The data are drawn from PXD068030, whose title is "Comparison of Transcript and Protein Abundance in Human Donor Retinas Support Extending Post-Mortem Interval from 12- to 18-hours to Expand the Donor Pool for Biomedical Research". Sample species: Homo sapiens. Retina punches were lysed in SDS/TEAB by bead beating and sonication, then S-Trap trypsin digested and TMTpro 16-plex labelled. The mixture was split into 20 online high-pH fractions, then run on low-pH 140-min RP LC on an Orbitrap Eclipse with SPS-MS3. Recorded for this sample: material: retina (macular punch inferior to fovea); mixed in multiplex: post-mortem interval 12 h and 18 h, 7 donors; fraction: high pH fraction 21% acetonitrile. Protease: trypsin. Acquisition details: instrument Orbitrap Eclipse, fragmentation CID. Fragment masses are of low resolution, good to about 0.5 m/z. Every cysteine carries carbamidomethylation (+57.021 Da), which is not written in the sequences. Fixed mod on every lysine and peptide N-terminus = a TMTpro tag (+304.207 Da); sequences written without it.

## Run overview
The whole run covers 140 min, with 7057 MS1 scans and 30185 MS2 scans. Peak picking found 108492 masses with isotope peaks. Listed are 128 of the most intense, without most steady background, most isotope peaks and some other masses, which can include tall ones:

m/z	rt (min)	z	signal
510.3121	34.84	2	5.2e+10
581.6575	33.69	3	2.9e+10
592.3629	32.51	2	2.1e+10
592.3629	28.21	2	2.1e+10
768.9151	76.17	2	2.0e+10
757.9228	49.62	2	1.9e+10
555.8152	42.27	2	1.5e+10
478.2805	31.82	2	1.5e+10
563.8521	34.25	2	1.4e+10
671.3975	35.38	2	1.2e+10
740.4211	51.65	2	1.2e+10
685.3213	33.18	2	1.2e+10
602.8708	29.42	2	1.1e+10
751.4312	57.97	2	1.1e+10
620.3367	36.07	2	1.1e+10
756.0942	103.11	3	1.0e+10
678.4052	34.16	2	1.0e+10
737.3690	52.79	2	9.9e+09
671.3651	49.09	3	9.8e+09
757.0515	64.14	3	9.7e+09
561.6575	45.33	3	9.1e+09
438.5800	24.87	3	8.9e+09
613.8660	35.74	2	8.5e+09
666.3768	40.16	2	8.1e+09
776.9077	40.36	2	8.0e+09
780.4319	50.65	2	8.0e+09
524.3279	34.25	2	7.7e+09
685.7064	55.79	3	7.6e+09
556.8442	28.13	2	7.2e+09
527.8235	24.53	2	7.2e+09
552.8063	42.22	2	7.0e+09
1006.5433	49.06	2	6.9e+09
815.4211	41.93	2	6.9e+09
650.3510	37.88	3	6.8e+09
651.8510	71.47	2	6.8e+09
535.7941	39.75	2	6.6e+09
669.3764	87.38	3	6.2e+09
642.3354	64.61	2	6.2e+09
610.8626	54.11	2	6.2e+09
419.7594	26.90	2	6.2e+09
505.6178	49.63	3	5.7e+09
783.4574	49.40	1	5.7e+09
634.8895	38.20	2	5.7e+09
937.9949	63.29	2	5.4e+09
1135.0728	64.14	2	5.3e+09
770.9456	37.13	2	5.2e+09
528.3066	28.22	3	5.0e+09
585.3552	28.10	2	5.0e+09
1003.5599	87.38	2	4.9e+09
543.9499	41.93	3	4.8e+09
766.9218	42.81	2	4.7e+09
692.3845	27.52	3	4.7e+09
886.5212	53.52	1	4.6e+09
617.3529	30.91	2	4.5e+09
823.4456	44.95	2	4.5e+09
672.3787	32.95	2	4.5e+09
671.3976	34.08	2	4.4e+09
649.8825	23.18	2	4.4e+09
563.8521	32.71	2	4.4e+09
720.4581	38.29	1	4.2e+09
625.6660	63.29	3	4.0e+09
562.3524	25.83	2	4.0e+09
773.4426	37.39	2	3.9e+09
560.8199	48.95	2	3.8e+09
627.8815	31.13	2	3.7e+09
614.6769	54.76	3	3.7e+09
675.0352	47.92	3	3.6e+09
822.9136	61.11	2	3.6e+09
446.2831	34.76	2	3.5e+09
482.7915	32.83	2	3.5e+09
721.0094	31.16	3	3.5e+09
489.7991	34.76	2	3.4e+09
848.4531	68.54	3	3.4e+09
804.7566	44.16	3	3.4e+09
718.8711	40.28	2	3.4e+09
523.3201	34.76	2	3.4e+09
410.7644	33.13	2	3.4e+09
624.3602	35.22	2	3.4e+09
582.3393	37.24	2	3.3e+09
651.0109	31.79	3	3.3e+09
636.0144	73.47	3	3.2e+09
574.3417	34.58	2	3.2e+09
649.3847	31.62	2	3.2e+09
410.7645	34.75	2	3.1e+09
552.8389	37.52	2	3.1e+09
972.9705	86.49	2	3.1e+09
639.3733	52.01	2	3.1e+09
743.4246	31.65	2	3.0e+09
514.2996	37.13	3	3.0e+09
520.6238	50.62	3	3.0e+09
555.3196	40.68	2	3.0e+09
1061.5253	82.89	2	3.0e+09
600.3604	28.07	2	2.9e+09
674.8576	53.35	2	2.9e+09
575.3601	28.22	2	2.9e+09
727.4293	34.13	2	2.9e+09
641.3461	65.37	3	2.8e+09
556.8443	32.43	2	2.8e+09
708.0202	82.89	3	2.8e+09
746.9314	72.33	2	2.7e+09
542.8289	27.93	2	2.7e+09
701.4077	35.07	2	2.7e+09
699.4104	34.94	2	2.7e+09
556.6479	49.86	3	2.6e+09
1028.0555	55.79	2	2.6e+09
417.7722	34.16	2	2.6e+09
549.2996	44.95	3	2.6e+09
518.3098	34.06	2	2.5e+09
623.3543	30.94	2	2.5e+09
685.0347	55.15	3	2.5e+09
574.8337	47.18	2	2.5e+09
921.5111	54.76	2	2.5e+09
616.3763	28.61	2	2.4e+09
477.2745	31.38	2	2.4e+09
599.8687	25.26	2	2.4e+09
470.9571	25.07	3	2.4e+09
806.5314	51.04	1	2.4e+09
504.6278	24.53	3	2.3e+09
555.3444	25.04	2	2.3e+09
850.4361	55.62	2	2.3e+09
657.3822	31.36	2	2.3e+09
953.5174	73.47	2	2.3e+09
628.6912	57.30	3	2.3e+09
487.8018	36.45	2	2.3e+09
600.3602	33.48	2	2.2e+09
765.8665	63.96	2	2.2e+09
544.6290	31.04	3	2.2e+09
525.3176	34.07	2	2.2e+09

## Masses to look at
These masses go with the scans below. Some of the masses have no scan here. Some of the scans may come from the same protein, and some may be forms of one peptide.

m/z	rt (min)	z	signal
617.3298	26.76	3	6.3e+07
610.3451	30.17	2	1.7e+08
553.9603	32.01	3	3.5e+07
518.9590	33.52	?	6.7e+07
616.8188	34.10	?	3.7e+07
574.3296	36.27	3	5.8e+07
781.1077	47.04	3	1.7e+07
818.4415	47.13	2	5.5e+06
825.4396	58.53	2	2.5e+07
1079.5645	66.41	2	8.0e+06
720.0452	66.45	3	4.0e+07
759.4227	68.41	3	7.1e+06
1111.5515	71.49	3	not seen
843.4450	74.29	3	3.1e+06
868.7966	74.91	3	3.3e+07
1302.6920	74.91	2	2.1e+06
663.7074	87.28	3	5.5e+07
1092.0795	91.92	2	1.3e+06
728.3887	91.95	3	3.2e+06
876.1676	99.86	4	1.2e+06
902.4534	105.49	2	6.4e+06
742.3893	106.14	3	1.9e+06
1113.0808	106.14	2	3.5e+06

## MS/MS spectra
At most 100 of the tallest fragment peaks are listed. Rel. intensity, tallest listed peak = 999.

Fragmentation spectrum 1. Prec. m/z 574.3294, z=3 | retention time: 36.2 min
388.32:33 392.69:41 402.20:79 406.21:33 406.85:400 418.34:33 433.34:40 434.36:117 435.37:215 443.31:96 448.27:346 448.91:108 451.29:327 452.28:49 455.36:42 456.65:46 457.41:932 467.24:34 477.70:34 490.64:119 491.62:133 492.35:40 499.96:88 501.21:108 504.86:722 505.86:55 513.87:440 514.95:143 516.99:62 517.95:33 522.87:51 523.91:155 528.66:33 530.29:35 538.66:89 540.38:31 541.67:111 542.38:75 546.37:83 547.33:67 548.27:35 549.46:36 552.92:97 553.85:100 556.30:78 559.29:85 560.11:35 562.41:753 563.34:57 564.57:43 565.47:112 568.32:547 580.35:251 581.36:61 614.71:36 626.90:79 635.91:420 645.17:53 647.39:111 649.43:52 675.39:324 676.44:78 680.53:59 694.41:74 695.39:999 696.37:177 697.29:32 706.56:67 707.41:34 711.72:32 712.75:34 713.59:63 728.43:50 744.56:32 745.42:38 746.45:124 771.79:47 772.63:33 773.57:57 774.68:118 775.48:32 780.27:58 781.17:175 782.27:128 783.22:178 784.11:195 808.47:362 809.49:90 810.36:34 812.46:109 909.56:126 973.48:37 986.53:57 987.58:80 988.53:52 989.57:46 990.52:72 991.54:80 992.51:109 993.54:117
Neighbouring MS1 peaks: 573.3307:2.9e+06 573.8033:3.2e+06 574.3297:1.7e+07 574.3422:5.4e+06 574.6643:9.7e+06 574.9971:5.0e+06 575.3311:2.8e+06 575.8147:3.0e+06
Peptide call: QIEHTLN(deam)EK [firm, 98%]
From: cAMP-dependent protein kinase catalytic subunit alpha (PRKACA, P17612) (or a close relative)
Peaks accounted for: {"451.29": "y1", "580.35": "y2", "695.39": "y3", "808.47": "y4", "909.56": "y5", "523.91": "y6(2+)", "546.37": "b2", "675.39": "b3", "812.46": "b4", "406.85": "b4(2+)", "457.41": "b5(2+)", "513.87": "b6(2+)", "635.91": "b8(2+)", "448.27": "b5-18(2+)", "504.86": "b6-18(2+)", "647.39": "a3", "568.32": "prec-18(3+)", "452.28": "y1 13C", "581.36": "y2 13C", "676.44": "b3 13C", "696.37": "y3 13C", "809.49": "y4 13C"}

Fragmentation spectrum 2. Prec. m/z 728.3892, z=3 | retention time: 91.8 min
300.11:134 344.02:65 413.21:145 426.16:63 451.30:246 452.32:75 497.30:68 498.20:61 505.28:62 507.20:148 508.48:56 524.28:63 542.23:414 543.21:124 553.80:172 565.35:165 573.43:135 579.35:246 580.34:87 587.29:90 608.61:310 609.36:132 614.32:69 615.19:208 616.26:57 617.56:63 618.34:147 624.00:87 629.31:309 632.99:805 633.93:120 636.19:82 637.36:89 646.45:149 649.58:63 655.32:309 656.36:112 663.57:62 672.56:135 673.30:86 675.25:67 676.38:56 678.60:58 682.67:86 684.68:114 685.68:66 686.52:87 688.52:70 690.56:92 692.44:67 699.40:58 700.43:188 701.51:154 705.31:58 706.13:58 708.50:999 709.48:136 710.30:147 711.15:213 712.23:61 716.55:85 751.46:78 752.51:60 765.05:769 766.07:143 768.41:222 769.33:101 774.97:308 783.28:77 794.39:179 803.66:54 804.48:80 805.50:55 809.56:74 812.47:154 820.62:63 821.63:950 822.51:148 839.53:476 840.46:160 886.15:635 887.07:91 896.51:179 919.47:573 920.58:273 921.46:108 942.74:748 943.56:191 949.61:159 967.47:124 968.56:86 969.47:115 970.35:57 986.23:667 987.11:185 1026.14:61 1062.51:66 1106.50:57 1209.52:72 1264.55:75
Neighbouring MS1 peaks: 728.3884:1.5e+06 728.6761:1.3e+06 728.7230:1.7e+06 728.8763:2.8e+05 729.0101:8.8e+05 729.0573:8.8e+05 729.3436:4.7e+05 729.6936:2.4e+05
Peptide call: SILDADPEAQALLEISGH [firm, 99%]
From: MTOR-associated protein MEAK7 (MEAK7, Q6P9B6)
Peaks accounted for: {"300.11": "y3", "413.21": "y4", "542.23": "y5", "655.32": "y6", "768.41": "y7", "839.53": "y8", "967.47": "y9", "1264.55": "y12", "632.99": "y12(2+)", "690.56": "y13(2+)", "783.28": "y15(2+)", "896.51": "y17(2+)", "505.28": "b2", "618.34": "b3", "804.48": "b5", "919.47": "b6", "608.61": "b9(2+)", "673.30": "b10(2+)", "708.50": "b11(2+)", "765.05": "b12(2+)", "821.63": "b13(2+)", "886.15": "b14(2+)", "942.74": "b15(2+)", "986.23": "b16(2+)", "524.28": "y5-18", "699.40": "b11-18(2+)", "812.47": "b13-18(2+)", "543.21": "y5 13C", "656.36": "y6 13C", "769.33": "y7 13C", "840.46": "y8 13C", "920.58": "b6 13C", "968.56": "y9 13C"}

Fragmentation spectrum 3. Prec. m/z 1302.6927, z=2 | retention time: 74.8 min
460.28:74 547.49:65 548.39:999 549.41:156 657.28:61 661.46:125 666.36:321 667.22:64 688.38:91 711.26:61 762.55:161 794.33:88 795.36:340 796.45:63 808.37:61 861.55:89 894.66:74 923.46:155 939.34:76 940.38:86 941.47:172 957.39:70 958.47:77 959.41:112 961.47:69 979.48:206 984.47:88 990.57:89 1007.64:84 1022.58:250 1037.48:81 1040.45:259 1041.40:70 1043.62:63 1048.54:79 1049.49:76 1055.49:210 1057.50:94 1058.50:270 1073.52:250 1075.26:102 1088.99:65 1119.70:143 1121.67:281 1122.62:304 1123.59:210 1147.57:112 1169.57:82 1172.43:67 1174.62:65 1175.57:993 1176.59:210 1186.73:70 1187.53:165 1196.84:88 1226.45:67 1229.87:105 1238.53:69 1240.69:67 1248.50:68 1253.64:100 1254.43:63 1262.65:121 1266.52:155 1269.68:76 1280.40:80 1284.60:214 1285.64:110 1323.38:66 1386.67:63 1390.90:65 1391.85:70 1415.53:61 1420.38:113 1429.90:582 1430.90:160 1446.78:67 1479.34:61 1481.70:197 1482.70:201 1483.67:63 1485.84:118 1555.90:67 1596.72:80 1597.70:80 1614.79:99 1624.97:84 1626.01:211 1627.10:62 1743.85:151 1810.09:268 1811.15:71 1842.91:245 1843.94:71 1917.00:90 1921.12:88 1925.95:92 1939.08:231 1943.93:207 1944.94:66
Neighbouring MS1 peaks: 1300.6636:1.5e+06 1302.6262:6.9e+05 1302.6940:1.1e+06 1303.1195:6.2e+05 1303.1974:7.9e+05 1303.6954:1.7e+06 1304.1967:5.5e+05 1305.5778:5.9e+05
Peptide call: DMDEPSPVPNVEEVTLPK [firm, 99%]
From: SWI/SNF complex subunit SMARCC2 (SMARCC2, Q8TAQ2)
Peaks accounted for: {"548.39": "y2", "661.46": "y3", "762.55": "y4", "861.55": "y5", "990.57": "y6", "1119.70": "y7", "1429.90": "y10", "1626.01": "y12", "1810.09": "y14", "1939.08": "y15", "666.36": "b3", "795.36": "b4", "979.48": "b6", "1175.57": "b8", "1386.67": "b10", "1485.84": "b11", "1614.79": "b12", "1743.85": "b13", "1842.91": "b14", "1943.93": "b15", "1921.12": "y15-18", "961.47": "b6-18", "1058.50": "b7-18", "1596.72": "b12-18", "1925.95": "b15-18", "1048.54": "a7", "1147.57": "a8", "549.41": "y2 13C", "667.22": "b3 13C", "796.45": "b4 13C", "1176.59": "b8 13C", "1430.90": "y10 13C", "1597.70": "b12-18 13C", "1627.10": "y12 13C", "1811.15": "y14 13C", "1843.94": "b14 13C", "1944.94": "b15 13C"}

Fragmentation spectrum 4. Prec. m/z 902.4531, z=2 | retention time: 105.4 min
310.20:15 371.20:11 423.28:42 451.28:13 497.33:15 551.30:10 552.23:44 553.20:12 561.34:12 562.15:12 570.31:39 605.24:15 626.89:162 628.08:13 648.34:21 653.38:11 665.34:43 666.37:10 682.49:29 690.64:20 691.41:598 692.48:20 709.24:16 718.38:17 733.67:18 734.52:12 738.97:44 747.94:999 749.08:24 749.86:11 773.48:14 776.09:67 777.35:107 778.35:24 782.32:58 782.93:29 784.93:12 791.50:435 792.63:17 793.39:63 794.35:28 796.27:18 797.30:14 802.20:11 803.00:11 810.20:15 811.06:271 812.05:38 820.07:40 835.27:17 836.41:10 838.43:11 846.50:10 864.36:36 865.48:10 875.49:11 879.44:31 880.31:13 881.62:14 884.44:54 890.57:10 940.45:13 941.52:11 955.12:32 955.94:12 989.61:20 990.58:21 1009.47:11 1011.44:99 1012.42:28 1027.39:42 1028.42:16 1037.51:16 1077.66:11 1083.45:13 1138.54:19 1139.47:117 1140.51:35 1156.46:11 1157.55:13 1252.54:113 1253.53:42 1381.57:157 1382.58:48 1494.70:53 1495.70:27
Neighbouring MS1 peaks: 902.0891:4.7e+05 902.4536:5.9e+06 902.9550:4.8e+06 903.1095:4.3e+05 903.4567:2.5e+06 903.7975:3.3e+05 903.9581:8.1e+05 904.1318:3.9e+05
Peptide call: DDLESFQLEISGF [firm, 99%]
From: Protein FAM98B (FAM98B, Q52LJ0)
Peaks accounted for: {"423.28": "y4", "552.23": "y5", "665.34": "y6", "793.39": "y7", "1027.39": "y9", "648.34": "b3", "777.35": "b4", "864.36": "b5", "1011.44": "b6", "1139.47": "b7", "1252.54": "b8", "1381.57": "b9", "1494.70": "b10", "553.20": "y5 13C", "666.37": "y6 13C", "778.35": "b4 13C", "794.35": "y7 13C", "865.48": "b5 13C", "1012.42": "b6 13C", "1028.42": "y9 13C", "1140.51": "b7 13C", "1253.53": "b8 13C", "1382.58": "b9 13C", "1495.70": "b10 13C"}

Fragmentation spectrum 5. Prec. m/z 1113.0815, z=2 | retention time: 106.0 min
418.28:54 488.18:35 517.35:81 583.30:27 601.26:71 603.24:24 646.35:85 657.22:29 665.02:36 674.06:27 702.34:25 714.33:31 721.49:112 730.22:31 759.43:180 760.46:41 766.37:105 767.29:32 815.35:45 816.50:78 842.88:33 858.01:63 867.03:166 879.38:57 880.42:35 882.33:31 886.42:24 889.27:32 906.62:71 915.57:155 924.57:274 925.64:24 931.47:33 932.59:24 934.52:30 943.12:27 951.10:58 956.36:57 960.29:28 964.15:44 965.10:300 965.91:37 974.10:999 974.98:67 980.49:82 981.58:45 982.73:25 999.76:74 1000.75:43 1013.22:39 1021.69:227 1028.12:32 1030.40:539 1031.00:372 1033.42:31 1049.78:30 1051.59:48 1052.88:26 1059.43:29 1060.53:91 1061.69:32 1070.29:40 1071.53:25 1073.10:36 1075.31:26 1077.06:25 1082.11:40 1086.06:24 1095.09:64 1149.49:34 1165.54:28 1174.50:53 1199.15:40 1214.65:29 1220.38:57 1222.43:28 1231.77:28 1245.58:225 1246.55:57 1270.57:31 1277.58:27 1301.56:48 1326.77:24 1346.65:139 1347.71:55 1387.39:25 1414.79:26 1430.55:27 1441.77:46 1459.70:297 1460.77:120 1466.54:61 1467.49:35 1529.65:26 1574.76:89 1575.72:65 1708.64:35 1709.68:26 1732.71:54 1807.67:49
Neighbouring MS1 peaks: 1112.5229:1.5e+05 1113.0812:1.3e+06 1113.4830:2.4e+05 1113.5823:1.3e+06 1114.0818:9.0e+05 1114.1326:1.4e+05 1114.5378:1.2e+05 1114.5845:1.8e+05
Peptide call: IVEIGDENATLDGTDVLF [firm, 99%]
From: Putative hydrolase DDAH2 (DDAH2, O95865)
Peaks accounted for: {"766.37": "y7", "879.38": "y8", "980.49": "y9", "1165.54": "y11", "1466.54": "y14", "1708.64": "y16", "418.28": "b1", "517.35": "b2", "646.35": "b3", "759.43": "b4", "816.50": "b5", "931.47": "b6", "1060.53": "b7", "1174.50": "b8", "1245.58": "b9", "1346.65": "b10", "1459.70": "b11", "1574.76": "b12", "1033.42": "y10-18", "1277.58": "y12-17", "1441.77": "b11-18", "760.46": "b4 13C", "767.29": "y7 13C", "880.42": "y8 13C", "932.59": "b6 13C", "981.58": "y9 13C", "1061.69": "b7 13C", "1246.55": "b9 13C", "1347.71": "b10 13C", "1460.77": "b11 13C", "1467.49": "y14 13C", "1575.72": "b12 13C", "1709.68": "y16 13C"}

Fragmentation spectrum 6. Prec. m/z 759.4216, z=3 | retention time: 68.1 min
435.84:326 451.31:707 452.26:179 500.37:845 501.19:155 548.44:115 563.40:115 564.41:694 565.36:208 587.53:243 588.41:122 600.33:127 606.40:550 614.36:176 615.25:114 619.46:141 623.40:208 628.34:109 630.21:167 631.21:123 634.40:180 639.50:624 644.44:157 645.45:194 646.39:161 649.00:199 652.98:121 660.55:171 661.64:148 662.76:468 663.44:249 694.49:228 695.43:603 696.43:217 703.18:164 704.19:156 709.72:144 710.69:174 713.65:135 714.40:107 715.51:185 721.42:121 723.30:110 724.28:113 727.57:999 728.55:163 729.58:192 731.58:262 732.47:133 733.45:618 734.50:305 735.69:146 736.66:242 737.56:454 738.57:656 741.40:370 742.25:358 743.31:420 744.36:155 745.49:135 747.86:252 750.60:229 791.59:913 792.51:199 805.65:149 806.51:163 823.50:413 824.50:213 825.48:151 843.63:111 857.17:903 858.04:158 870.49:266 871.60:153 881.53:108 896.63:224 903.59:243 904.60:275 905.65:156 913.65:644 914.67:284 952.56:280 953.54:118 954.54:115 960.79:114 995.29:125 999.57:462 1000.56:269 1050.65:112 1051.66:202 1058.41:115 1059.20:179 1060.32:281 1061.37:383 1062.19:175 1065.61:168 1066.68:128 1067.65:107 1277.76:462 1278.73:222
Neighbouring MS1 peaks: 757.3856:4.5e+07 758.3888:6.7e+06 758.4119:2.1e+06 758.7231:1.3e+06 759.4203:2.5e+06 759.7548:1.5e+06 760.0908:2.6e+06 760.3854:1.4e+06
Peptide call: TEVVHEPDIEQMLK [firm, 99%]
From: Stonin-1 (STON1, Q9Y6Q2)
Peaks accounted for: {"451.31": "y1", "564.41": "y2", "695.43": "y3", "823.50": "y4", "952.56": "y5", "1065.61": "y6", "1277.76": "y8", "639.50": "y8(2+)", "634.40": "b3", "733.45": "b4", "870.49": "b5", "435.84": "b5(2+)", "999.57": "b6", "500.37": "b6(2+)", "662.76": "b9(2+)", "727.57": "b10(2+)", "791.59": "b11(2+)", "857.17": "b12(2+)", "913.65": "b13(2+)", "806.51": "y4-17", "606.40": "a3 or b8(2+)", "452.26": "y1 13C", "565.36": "y2 13C", "696.43": "y3 13C", "734.50": "b4 13C", "824.50": "y4 13C", "953.54": "y5 13C", "1000.56": "b6 13C", "1066.68": "y6 13C", "1278.73": "y8 13C"}

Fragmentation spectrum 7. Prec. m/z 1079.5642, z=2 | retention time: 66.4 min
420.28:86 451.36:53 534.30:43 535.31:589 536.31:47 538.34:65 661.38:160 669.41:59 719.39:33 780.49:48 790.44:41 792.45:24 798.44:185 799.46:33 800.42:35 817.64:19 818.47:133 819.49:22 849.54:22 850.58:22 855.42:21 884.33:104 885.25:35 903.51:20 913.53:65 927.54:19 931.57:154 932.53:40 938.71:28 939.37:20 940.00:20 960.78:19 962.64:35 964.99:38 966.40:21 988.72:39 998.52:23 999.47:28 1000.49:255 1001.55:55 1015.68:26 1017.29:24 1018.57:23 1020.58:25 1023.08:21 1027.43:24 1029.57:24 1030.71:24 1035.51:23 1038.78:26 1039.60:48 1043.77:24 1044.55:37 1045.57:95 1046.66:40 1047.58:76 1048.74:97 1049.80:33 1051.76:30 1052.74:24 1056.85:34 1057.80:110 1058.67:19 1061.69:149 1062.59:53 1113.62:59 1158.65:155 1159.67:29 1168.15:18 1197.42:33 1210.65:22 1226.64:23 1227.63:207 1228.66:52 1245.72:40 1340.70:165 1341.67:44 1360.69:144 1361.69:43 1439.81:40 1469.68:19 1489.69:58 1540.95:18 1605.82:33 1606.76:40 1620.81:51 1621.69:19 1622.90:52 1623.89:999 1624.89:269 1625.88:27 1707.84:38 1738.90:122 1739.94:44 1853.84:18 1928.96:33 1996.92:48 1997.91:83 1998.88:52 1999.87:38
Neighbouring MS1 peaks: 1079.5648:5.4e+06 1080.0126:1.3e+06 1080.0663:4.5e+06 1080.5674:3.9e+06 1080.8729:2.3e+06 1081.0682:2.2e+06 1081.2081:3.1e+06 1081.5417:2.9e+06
Peptide call: DDPSVINISDEMSK [firm, 99%]
From: Sodium-driven chloride bicarbonate exchanger (SLC4A10, Q6U841)
Peaks accounted for: {"451.36": "y1", "538.34": "y2", "669.41": "y3", "798.44": "y4", "1000.49": "y6", "1113.62": "y7", "1227.63": "y8", "1340.70": "y9", "1439.81": "y10", "1623.89": "y12", "1738.90": "y13", "420.28": "b1", "535.31": "b2", "719.39": "b4", "818.47": "b5", "931.57": "b6", "1045.57": "b7", "1158.65": "b8", "1245.72": "b9", "1360.69": "b10", "1489.69": "b11", "1620.81": "b12", "1707.84": "b13", "780.49": "y4-18", "1210.65": "y8-17", "1605.82": "y12-18", "1606.76": "y12-17", "800.42": "b5-18", "790.44": "a5", "903.51": "a6", "536.31": "b2 13C", "799.46": "y4 13C", "819.49": "b5 13C", "932.53": "b6 13C", "1001.55": "y6 13C", "1046.66": "b7 13C", "1159.67": "b8 13C", "1341.67": "y9 13C", "1361.69": "b10 13C", "1621.69": "b12 13C", "1624.89": "y12 13C", "1739.94": "y13 13C"}

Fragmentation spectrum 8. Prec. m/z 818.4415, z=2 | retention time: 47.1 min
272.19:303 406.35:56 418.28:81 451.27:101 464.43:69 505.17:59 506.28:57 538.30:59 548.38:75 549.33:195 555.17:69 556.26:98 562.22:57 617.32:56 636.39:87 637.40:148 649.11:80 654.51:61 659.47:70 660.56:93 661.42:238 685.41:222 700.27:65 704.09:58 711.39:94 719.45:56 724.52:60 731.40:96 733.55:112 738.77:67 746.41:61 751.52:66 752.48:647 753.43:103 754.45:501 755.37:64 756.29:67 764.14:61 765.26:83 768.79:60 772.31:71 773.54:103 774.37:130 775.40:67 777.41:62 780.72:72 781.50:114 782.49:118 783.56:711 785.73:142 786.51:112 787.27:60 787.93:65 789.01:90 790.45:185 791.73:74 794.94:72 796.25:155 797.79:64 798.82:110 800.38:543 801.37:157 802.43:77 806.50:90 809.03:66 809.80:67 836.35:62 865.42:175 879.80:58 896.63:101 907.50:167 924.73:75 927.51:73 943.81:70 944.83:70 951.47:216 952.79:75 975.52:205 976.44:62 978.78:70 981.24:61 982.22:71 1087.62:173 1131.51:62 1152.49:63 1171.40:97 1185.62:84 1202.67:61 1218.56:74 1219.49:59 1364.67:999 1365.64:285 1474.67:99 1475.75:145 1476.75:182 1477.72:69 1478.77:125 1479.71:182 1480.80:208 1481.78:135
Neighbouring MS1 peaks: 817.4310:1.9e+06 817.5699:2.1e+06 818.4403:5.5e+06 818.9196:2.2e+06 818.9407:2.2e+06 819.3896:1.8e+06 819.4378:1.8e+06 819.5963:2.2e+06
Peptide call: EN(deam)STVDFSK [firm, 99%]
From: Sodium-driven chloride bicarbonate exchanger (SLC4A10, Q6U841) (or a close relative)
Peaks accounted for: {"451.27": "y1", "538.30": "y2", "685.41": "y3", "800.38": "y4", "1087.62": "y7", "1202.67": "y8", "549.33": "b2", "636.39": "b3", "836.35": "b5", "951.47": "b6", "1185.62": "b8", "782.49": "y4-18", "719.45": "b4-18", "406.35": "a1", "801.37": "y4 13C"}

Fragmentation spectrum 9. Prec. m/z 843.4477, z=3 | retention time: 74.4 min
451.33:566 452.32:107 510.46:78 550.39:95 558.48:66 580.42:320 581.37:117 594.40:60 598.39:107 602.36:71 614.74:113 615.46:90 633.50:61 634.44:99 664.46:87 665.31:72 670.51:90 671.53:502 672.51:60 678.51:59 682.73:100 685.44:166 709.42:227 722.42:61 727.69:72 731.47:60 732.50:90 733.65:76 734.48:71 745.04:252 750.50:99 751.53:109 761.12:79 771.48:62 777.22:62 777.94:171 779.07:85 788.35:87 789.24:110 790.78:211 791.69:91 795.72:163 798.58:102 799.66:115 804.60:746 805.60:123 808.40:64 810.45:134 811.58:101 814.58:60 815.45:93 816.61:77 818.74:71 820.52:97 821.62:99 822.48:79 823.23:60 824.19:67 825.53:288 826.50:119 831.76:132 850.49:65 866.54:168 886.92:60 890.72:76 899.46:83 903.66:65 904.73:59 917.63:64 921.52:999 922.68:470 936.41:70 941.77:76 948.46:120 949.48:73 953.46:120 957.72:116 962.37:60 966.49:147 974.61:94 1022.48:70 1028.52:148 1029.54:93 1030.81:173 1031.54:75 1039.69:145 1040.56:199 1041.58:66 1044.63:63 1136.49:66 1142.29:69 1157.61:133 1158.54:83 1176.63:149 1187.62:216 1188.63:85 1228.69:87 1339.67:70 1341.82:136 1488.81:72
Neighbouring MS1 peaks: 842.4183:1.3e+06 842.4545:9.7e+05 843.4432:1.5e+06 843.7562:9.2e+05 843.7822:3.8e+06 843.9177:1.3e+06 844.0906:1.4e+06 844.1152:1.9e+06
Peptide call: ETVSEAPPLLFSDEEEK [firm, 99%]
From: WASH complex subunit 2A (WASHC2A, Q641Q2) (or a close relative)
Peaks accounted for: {"451.33": "y1", "580.42": "y2", "709.42": "y3", "953.46": "y5", "1040.56": "y6", "1187.62": "y7", "594.40": "y7(2+)", "804.60": "y11(2+)", "634.44": "b3", "850.49": "b5", "921.52": "b6", "558.48": "b8(2+)", "1228.69": "b9", "1341.82": "b10", "671.53": "b10(2+)", "1488.81": "b11", "745.04": "b11(2+)", "820.52": "y4-18", "1022.48": "y6-18", "452.32": "y1 13C", "581.37": "y2 13C", "922.68": "b6 13C", "1041.58": "y6 13C", "1188.63": "y7 13C"}

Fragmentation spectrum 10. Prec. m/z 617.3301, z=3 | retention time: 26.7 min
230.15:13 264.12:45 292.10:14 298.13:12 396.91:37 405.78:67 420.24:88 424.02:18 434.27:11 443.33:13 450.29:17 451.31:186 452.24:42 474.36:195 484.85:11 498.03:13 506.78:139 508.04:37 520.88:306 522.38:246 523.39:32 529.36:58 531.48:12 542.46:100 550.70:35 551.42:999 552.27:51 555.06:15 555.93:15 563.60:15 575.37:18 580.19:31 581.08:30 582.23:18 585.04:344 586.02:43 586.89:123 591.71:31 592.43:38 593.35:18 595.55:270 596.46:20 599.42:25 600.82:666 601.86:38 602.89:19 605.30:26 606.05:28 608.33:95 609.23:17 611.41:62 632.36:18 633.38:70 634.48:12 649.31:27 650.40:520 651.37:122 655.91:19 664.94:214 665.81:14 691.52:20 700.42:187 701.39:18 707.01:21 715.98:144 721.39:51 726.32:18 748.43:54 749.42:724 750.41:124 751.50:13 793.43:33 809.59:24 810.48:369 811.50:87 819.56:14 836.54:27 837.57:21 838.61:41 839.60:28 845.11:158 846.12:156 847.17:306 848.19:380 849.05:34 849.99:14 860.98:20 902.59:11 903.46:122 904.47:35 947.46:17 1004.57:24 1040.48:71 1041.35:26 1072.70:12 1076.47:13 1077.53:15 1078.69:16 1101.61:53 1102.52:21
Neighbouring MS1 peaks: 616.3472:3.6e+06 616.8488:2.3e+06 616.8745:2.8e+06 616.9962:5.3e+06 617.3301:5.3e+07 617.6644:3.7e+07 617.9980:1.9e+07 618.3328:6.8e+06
Peptide call: DTEVPGHCQAK [firm, 99%]
From: Rod outer segment membrane protein 1 (ROM1, Q03395)
Peaks accounted for: {"451.31": "y1", "522.38": "y2", "650.40": "y3", "810.48": "y4", "405.78": "y4(2+)", "474.36": "y5(2+)", "1004.57": "y6", "1101.61": "y7", "551.42": "y7(2+)", "715.98": "y10(2+)", "420.24": "b1", "749.42": "b4", "903.46": "b6", "1040.48": "b7", "520.88": "b7(2+)", "664.94": "b9(2+)", "700.42": "b10(2+)", "793.43": "y4-17", "721.39": "a4", "600.82": "y8(2+) or b8(2+)", "523.39": "y2 13C", "651.37": "y3 13C", "750.41": "b4 13C", "811.50": "y4 13C", "904.47": "b6 13C", "1041.35": "b7 13C", "1102.52": "y7 13C"}

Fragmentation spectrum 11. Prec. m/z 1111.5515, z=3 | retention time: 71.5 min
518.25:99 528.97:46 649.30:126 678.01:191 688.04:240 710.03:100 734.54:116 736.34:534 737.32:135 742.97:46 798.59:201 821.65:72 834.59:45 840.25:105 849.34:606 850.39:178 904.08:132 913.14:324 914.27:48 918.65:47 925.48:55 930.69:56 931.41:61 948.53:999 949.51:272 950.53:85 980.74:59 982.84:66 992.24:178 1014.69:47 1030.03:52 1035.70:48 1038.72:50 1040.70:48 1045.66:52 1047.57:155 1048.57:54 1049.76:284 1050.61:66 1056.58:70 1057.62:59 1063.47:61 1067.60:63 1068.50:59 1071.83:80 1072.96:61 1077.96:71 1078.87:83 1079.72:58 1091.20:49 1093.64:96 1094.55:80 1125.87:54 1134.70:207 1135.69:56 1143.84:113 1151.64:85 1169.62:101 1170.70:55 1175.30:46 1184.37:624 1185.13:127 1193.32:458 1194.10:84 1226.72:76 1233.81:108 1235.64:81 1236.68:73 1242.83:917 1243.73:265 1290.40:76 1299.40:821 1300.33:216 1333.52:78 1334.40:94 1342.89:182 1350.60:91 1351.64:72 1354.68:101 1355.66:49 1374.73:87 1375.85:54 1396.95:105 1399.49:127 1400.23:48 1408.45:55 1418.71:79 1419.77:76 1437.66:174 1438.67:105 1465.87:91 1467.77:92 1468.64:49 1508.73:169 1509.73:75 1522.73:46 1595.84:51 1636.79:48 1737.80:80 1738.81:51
Peptide call: HLNEEELGQLQTQASDTSVVLSMDNNR [firm, 99%]
From: Keratin, type II cytoskeletal 78 (KRT78, Q8N1N4) (or a close relative), a common contaminant
Peaks accounted for: {"518.25": "y4", "649.30": "y5", "736.34": "y6", "849.34": "y7", "948.53": "y8", "1047.57": "y9", "1235.64": "y11", "1350.60": "y12", "1437.66": "y13", "1508.73": "y14", "1636.79": "y15", "1737.80": "y16", "1056.58": "b6", "528.97": "b6(2+)", "1169.62": "b7", "1226.72": "b8", "1354.68": "b9", "678.01": "b9(2+)", "1467.77": "b10", "734.54": "b10(2+)", "1595.84": "b11", "913.14": "b13(2+)", "992.24": "b15(2+)", "1049.76": "b16(2+)", "1143.84": "b18(2+)", "1193.32": "b19(2+)", "1242.83": "b20(2+)", "1299.40": "b21(2+)", "1342.89": "b22(2+)", "1408.45": "b23(2+)", "1465.87": "b24(2+)", "1522.73": "b25(2+)", "1151.64": "b7-18", "904.08": "b13-18(2+)", "1184.37": "b19-18(2+)", "1233.81": "b20-18(2+)", "1399.49": "b23-18(2+)", "798.59": "b11(2+) or b4", "1134.70": "y10 or b18-18(2+)", "737.32": "y6 13C", "850.39": "y7 13C", "949.51": "y8 13C", "1048.57": "y9 13C", "1057.62": "b6 13C", "1170.70": "b7 13C", "1236.68": "y11 13C", "1351.64": "y12 13C", "1355.66": "b9 13C", "1438.67": "y13 13C", "1468.64": "b10 13C", "1509.73": "y14 13C", "1738.81": "y16 13C"}

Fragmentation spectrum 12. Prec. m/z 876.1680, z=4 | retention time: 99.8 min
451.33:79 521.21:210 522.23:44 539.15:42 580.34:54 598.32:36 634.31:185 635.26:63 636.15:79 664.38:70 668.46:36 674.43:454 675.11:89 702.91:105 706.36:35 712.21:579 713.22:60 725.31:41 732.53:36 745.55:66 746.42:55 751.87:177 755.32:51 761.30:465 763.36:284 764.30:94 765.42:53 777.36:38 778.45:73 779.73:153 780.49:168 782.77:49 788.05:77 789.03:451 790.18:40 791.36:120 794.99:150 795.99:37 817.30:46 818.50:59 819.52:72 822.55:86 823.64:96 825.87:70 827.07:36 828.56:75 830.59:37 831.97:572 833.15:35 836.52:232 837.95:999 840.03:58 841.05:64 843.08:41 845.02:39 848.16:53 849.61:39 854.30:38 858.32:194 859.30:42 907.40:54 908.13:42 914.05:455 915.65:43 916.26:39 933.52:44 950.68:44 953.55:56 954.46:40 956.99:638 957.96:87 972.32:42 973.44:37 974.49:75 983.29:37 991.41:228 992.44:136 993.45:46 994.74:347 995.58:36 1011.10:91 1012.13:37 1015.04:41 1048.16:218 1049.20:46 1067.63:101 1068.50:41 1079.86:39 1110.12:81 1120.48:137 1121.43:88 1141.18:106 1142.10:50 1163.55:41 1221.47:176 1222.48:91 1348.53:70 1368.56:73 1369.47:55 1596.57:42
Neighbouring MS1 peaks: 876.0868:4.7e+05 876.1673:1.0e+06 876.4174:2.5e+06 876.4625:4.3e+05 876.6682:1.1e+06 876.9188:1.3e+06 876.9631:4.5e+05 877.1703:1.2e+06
Peptide call: ILGTEDDDEEHIPHDLFTELDEICWR [firm, 99%]
From: Sodium-driven chloride bicarbonate exchanger (SLC4A10, Q6U841)
Peaks accounted for: {"521.21": "y3", "634.31": "y4", "763.36": "y5", "991.41": "y7", "1120.48": "y8", "1221.47": "y9", "1368.56": "y10", "818.50": "b5", "933.52": "b6", "1163.55": "b8", "836.52": "b12(2+)", "953.55": "b14(2+)", "1011.10": "b15(2+)", "674.43": "b15(3+)", "1067.63": "b16(2+)", "712.21": "b16(3+)", "1141.18": "b17(2+)", "761.30": "b17(3+)", "794.99": "b18(3+)", "837.95": "b19(3+)", "914.05": "b21(3+)", "956.99": "b22(3+)", "994.74": "b23(3+)", "1048.16": "b24(3+)", "1110.12": "b25(3+)", "522.23": "y3 13C", "635.26": "y4 13C", "764.30": "y5 13C", "992.44": "y7 13C", "1121.43": "y8 13C", "1222.48": "y9 13C", "1369.47": "y10 13C"}

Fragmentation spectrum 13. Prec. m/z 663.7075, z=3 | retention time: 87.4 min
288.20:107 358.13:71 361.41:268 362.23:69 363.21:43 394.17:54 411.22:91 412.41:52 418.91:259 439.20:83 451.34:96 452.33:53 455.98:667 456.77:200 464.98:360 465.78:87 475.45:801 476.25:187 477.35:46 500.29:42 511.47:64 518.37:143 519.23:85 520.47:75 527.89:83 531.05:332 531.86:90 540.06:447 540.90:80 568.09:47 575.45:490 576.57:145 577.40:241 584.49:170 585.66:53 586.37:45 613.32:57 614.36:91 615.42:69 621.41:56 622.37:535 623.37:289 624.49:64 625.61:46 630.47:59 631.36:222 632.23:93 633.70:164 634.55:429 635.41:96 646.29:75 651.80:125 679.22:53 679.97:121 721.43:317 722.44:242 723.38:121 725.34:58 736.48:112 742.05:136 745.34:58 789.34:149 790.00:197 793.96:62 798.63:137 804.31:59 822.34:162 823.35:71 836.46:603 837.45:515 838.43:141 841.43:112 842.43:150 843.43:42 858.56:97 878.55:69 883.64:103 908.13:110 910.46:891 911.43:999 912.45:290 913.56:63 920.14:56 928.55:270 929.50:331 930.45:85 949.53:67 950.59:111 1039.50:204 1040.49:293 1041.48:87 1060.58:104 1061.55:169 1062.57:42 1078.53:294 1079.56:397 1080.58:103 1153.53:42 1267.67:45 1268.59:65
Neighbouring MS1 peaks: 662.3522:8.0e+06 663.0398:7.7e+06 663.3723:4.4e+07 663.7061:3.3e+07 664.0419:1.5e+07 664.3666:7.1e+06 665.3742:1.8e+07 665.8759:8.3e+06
Peptide call: TIN(deam)SDISIPEYK [fair, 70%]
From: Mammaglobin-B (SCGB2A1, O75556), if the peptide is right
Peaks accounted for: {"451.34": "y1", "614.36": "y2", "1040.49": "y6", "577.40": "y7(2+)", "1268.59": "y8", "634.55": "b3", "721.43": "b4", "836.46": "b5", "949.53": "b6", "475.45": "b6(2+)", "575.45": "b8(2+)", "635.41": "b3 13C", "1041.48": "y6 13C"}

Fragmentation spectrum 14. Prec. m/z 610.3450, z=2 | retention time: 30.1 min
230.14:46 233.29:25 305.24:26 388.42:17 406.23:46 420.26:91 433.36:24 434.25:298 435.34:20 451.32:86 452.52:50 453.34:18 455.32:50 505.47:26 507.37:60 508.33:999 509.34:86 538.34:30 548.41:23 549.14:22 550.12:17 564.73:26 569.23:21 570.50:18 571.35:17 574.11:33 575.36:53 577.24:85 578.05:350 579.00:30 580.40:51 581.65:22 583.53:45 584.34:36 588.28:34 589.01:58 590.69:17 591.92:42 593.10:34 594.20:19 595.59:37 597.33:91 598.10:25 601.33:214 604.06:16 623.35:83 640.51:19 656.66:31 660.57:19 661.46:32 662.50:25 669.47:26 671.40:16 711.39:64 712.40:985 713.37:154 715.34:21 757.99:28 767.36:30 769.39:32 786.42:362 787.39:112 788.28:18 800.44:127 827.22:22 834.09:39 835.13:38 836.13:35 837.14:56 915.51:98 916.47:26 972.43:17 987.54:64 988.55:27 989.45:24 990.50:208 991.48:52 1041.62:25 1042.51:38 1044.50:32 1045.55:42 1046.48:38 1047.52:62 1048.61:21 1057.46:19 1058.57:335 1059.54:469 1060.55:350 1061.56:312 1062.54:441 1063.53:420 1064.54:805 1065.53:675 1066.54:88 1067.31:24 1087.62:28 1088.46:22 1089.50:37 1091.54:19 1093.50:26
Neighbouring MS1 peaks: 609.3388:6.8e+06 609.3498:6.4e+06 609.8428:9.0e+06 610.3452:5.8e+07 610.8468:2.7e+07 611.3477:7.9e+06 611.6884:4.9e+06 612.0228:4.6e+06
Peptide call: unknown

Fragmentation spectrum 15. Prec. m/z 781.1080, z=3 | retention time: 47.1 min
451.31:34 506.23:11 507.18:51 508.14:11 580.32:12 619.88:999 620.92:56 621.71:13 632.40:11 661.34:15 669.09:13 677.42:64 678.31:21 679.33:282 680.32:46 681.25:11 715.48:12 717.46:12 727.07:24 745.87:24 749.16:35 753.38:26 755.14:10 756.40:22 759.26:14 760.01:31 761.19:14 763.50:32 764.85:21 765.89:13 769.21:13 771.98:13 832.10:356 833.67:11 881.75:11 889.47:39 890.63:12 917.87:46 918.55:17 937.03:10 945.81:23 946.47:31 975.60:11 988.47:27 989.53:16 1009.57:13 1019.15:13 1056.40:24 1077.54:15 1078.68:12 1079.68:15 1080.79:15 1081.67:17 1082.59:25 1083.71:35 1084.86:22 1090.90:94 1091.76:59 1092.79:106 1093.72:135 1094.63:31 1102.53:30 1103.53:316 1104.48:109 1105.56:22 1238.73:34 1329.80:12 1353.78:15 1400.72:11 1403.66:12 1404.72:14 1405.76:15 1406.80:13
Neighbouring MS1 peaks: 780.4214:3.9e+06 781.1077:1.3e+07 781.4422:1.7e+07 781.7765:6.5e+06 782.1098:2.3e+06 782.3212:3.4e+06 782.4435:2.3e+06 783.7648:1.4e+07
Peptide call: SDGDPIVDPEKEK [firm, 99%]
From: SWI/SNF complex subunit SMARCC2 (SMARCC2, Q8TAQ2)
Peaks accounted for: {"451.31": "y1", "1238.73": "y5", "619.88": "y5(2+)", "677.42": "y6(2+)", "727.07": "y7(2+)", "832.10": "y9(2+)", "507.18": "b2", "679.33": "b4", "988.47": "b7", "1103.53": "b8", "946.47": "b12(2+)", "508.14": "b2 13C", "680.32": "b4 13C", "989.53": "b7 13C", "1104.48": "b8 13C"}

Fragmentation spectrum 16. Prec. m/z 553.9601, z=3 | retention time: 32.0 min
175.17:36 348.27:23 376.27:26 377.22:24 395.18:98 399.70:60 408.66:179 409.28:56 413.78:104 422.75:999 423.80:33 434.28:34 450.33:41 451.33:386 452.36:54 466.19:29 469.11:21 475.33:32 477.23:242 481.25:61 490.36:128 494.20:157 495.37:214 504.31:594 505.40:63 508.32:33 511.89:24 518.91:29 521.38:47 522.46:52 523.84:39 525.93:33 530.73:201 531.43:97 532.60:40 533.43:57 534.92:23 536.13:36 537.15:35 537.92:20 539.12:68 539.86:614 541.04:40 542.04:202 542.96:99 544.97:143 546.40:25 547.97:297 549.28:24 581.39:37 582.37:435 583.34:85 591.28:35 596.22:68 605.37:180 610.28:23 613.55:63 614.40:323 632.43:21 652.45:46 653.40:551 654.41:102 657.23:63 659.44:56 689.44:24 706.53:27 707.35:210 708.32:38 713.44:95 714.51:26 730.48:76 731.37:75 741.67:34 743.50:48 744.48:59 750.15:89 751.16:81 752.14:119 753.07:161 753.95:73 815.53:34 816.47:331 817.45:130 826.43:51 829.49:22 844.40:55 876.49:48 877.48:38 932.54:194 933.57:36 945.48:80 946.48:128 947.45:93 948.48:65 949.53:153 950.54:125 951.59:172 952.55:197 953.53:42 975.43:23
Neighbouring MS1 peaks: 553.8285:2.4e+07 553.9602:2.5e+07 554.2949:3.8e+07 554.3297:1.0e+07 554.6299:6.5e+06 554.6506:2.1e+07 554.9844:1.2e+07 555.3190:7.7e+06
Peptide call: ETGN(deam)HYAMK [good, 95%]
From: cAMP-dependent protein kinase catalytic subunit alpha (PRKACA, P17612)
Peaks accounted for: {"451.33": "y1", "582.37": "y2", "653.40": "y3", "816.47": "y4", "408.66": "y4(2+)", "477.23": "y5(2+)", "534.92": "y6(2+)", "707.35": "b4", "844.40": "b5", "422.75": "b5(2+)", "504.31": "b6(2+)", "539.86": "b7(2+)", "826.43": "b5-18", "413.78": "b5-18(2+)", "495.37": "b6-18(2+)", "530.73": "b7-18(2+)", "547.97": "prec-18(3+)", "452.36": "y1 13C", "583.34": "y2 13C", "654.41": "y3 13C", "708.32": "b4 13C", "817.45": "y4 13C"}

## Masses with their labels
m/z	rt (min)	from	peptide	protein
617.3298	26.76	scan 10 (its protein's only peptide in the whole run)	DTEVPGHCQAK	ROM1 (rests on one peptide)
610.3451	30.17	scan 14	not assigned	-
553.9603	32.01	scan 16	ETGN(deam)HYAMK	PRKACA
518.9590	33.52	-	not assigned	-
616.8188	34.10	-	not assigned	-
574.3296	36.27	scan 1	QIEHTLN(deam)EK	PRKACA (or a close relative)
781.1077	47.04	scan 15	SDGDPIVDPEKEK	SMARCC2
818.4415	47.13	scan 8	EN(deam)STVDFSK	SLC4A10 (or a close relative)
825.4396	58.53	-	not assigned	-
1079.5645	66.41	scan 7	DDPSVINISDEMSK	SLC4A10
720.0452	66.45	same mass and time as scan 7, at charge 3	DDPSVINISDEMSK	SLC4A10
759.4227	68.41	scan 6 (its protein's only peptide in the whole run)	TEVVHEPDIEQMLK	STON1 (rests on one peptide)
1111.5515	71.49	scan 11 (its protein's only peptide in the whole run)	HLNEEELGQLQTQASDTSVVLSMDNNR	KRT78 (or a close relative), a contaminant (rests on one peptide)
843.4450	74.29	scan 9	ETVSEAPPLLFSDEEEK	WASHC2A (or a close relative)
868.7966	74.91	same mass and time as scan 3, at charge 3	DMDEPSPVPNVEEVTLPK	SMARCC2
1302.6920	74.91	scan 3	DMDEPSPVPNVEEVTLPK	SMARCC2
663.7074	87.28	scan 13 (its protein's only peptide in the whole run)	TIN(deam)SDISIPEYK (uncertain)	SCGB2A1, if the peptide is right (rests on one peptide)
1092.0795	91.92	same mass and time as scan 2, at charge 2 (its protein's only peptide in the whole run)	SILDADPEAQALLEISGH	MEAK7 (rests on one peptide)
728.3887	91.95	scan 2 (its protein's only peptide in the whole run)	SILDADPEAQALLEISGH	MEAK7 (rests on one peptide)
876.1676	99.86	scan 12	ILGTEDDDEEHIPHDLFTELDEICWR	SLC4A10
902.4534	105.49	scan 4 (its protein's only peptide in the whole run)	DDLESFQLEISGF	FAM98B (rests on one peptide)
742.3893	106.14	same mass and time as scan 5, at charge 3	IVEIGDENATLDGTDVLF	DDAH2
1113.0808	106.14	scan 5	IVEIGDENATLDGTDVLF	DDAH2

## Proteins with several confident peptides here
- Scans 1 and 16: 2 peptides of cAMP-dependent protein kinase catalytic subunit alpha (PRKACA, P17612). These scans cover residues 65-73 and 85-93 of its 351 residues. 1 of the peptides could also come from a close relative.
- Scans 3 and 15: 2 peptides of SWI/SNF complex subunit SMARCC2 (SMARCC2, Q8TAQ2). These scans cover residues 342-359 and 813-825 of its 1214 residues.
- Scans 7, 8 and 12: 3 peptides of Sodium-driven chloride bicarbonate exchanger (SLC4A10, Q6U841). These scans cover residues 102-127, 278-286 and 1077-1090 of its 1118 residues. 1 of the peptides could also come from a close relative.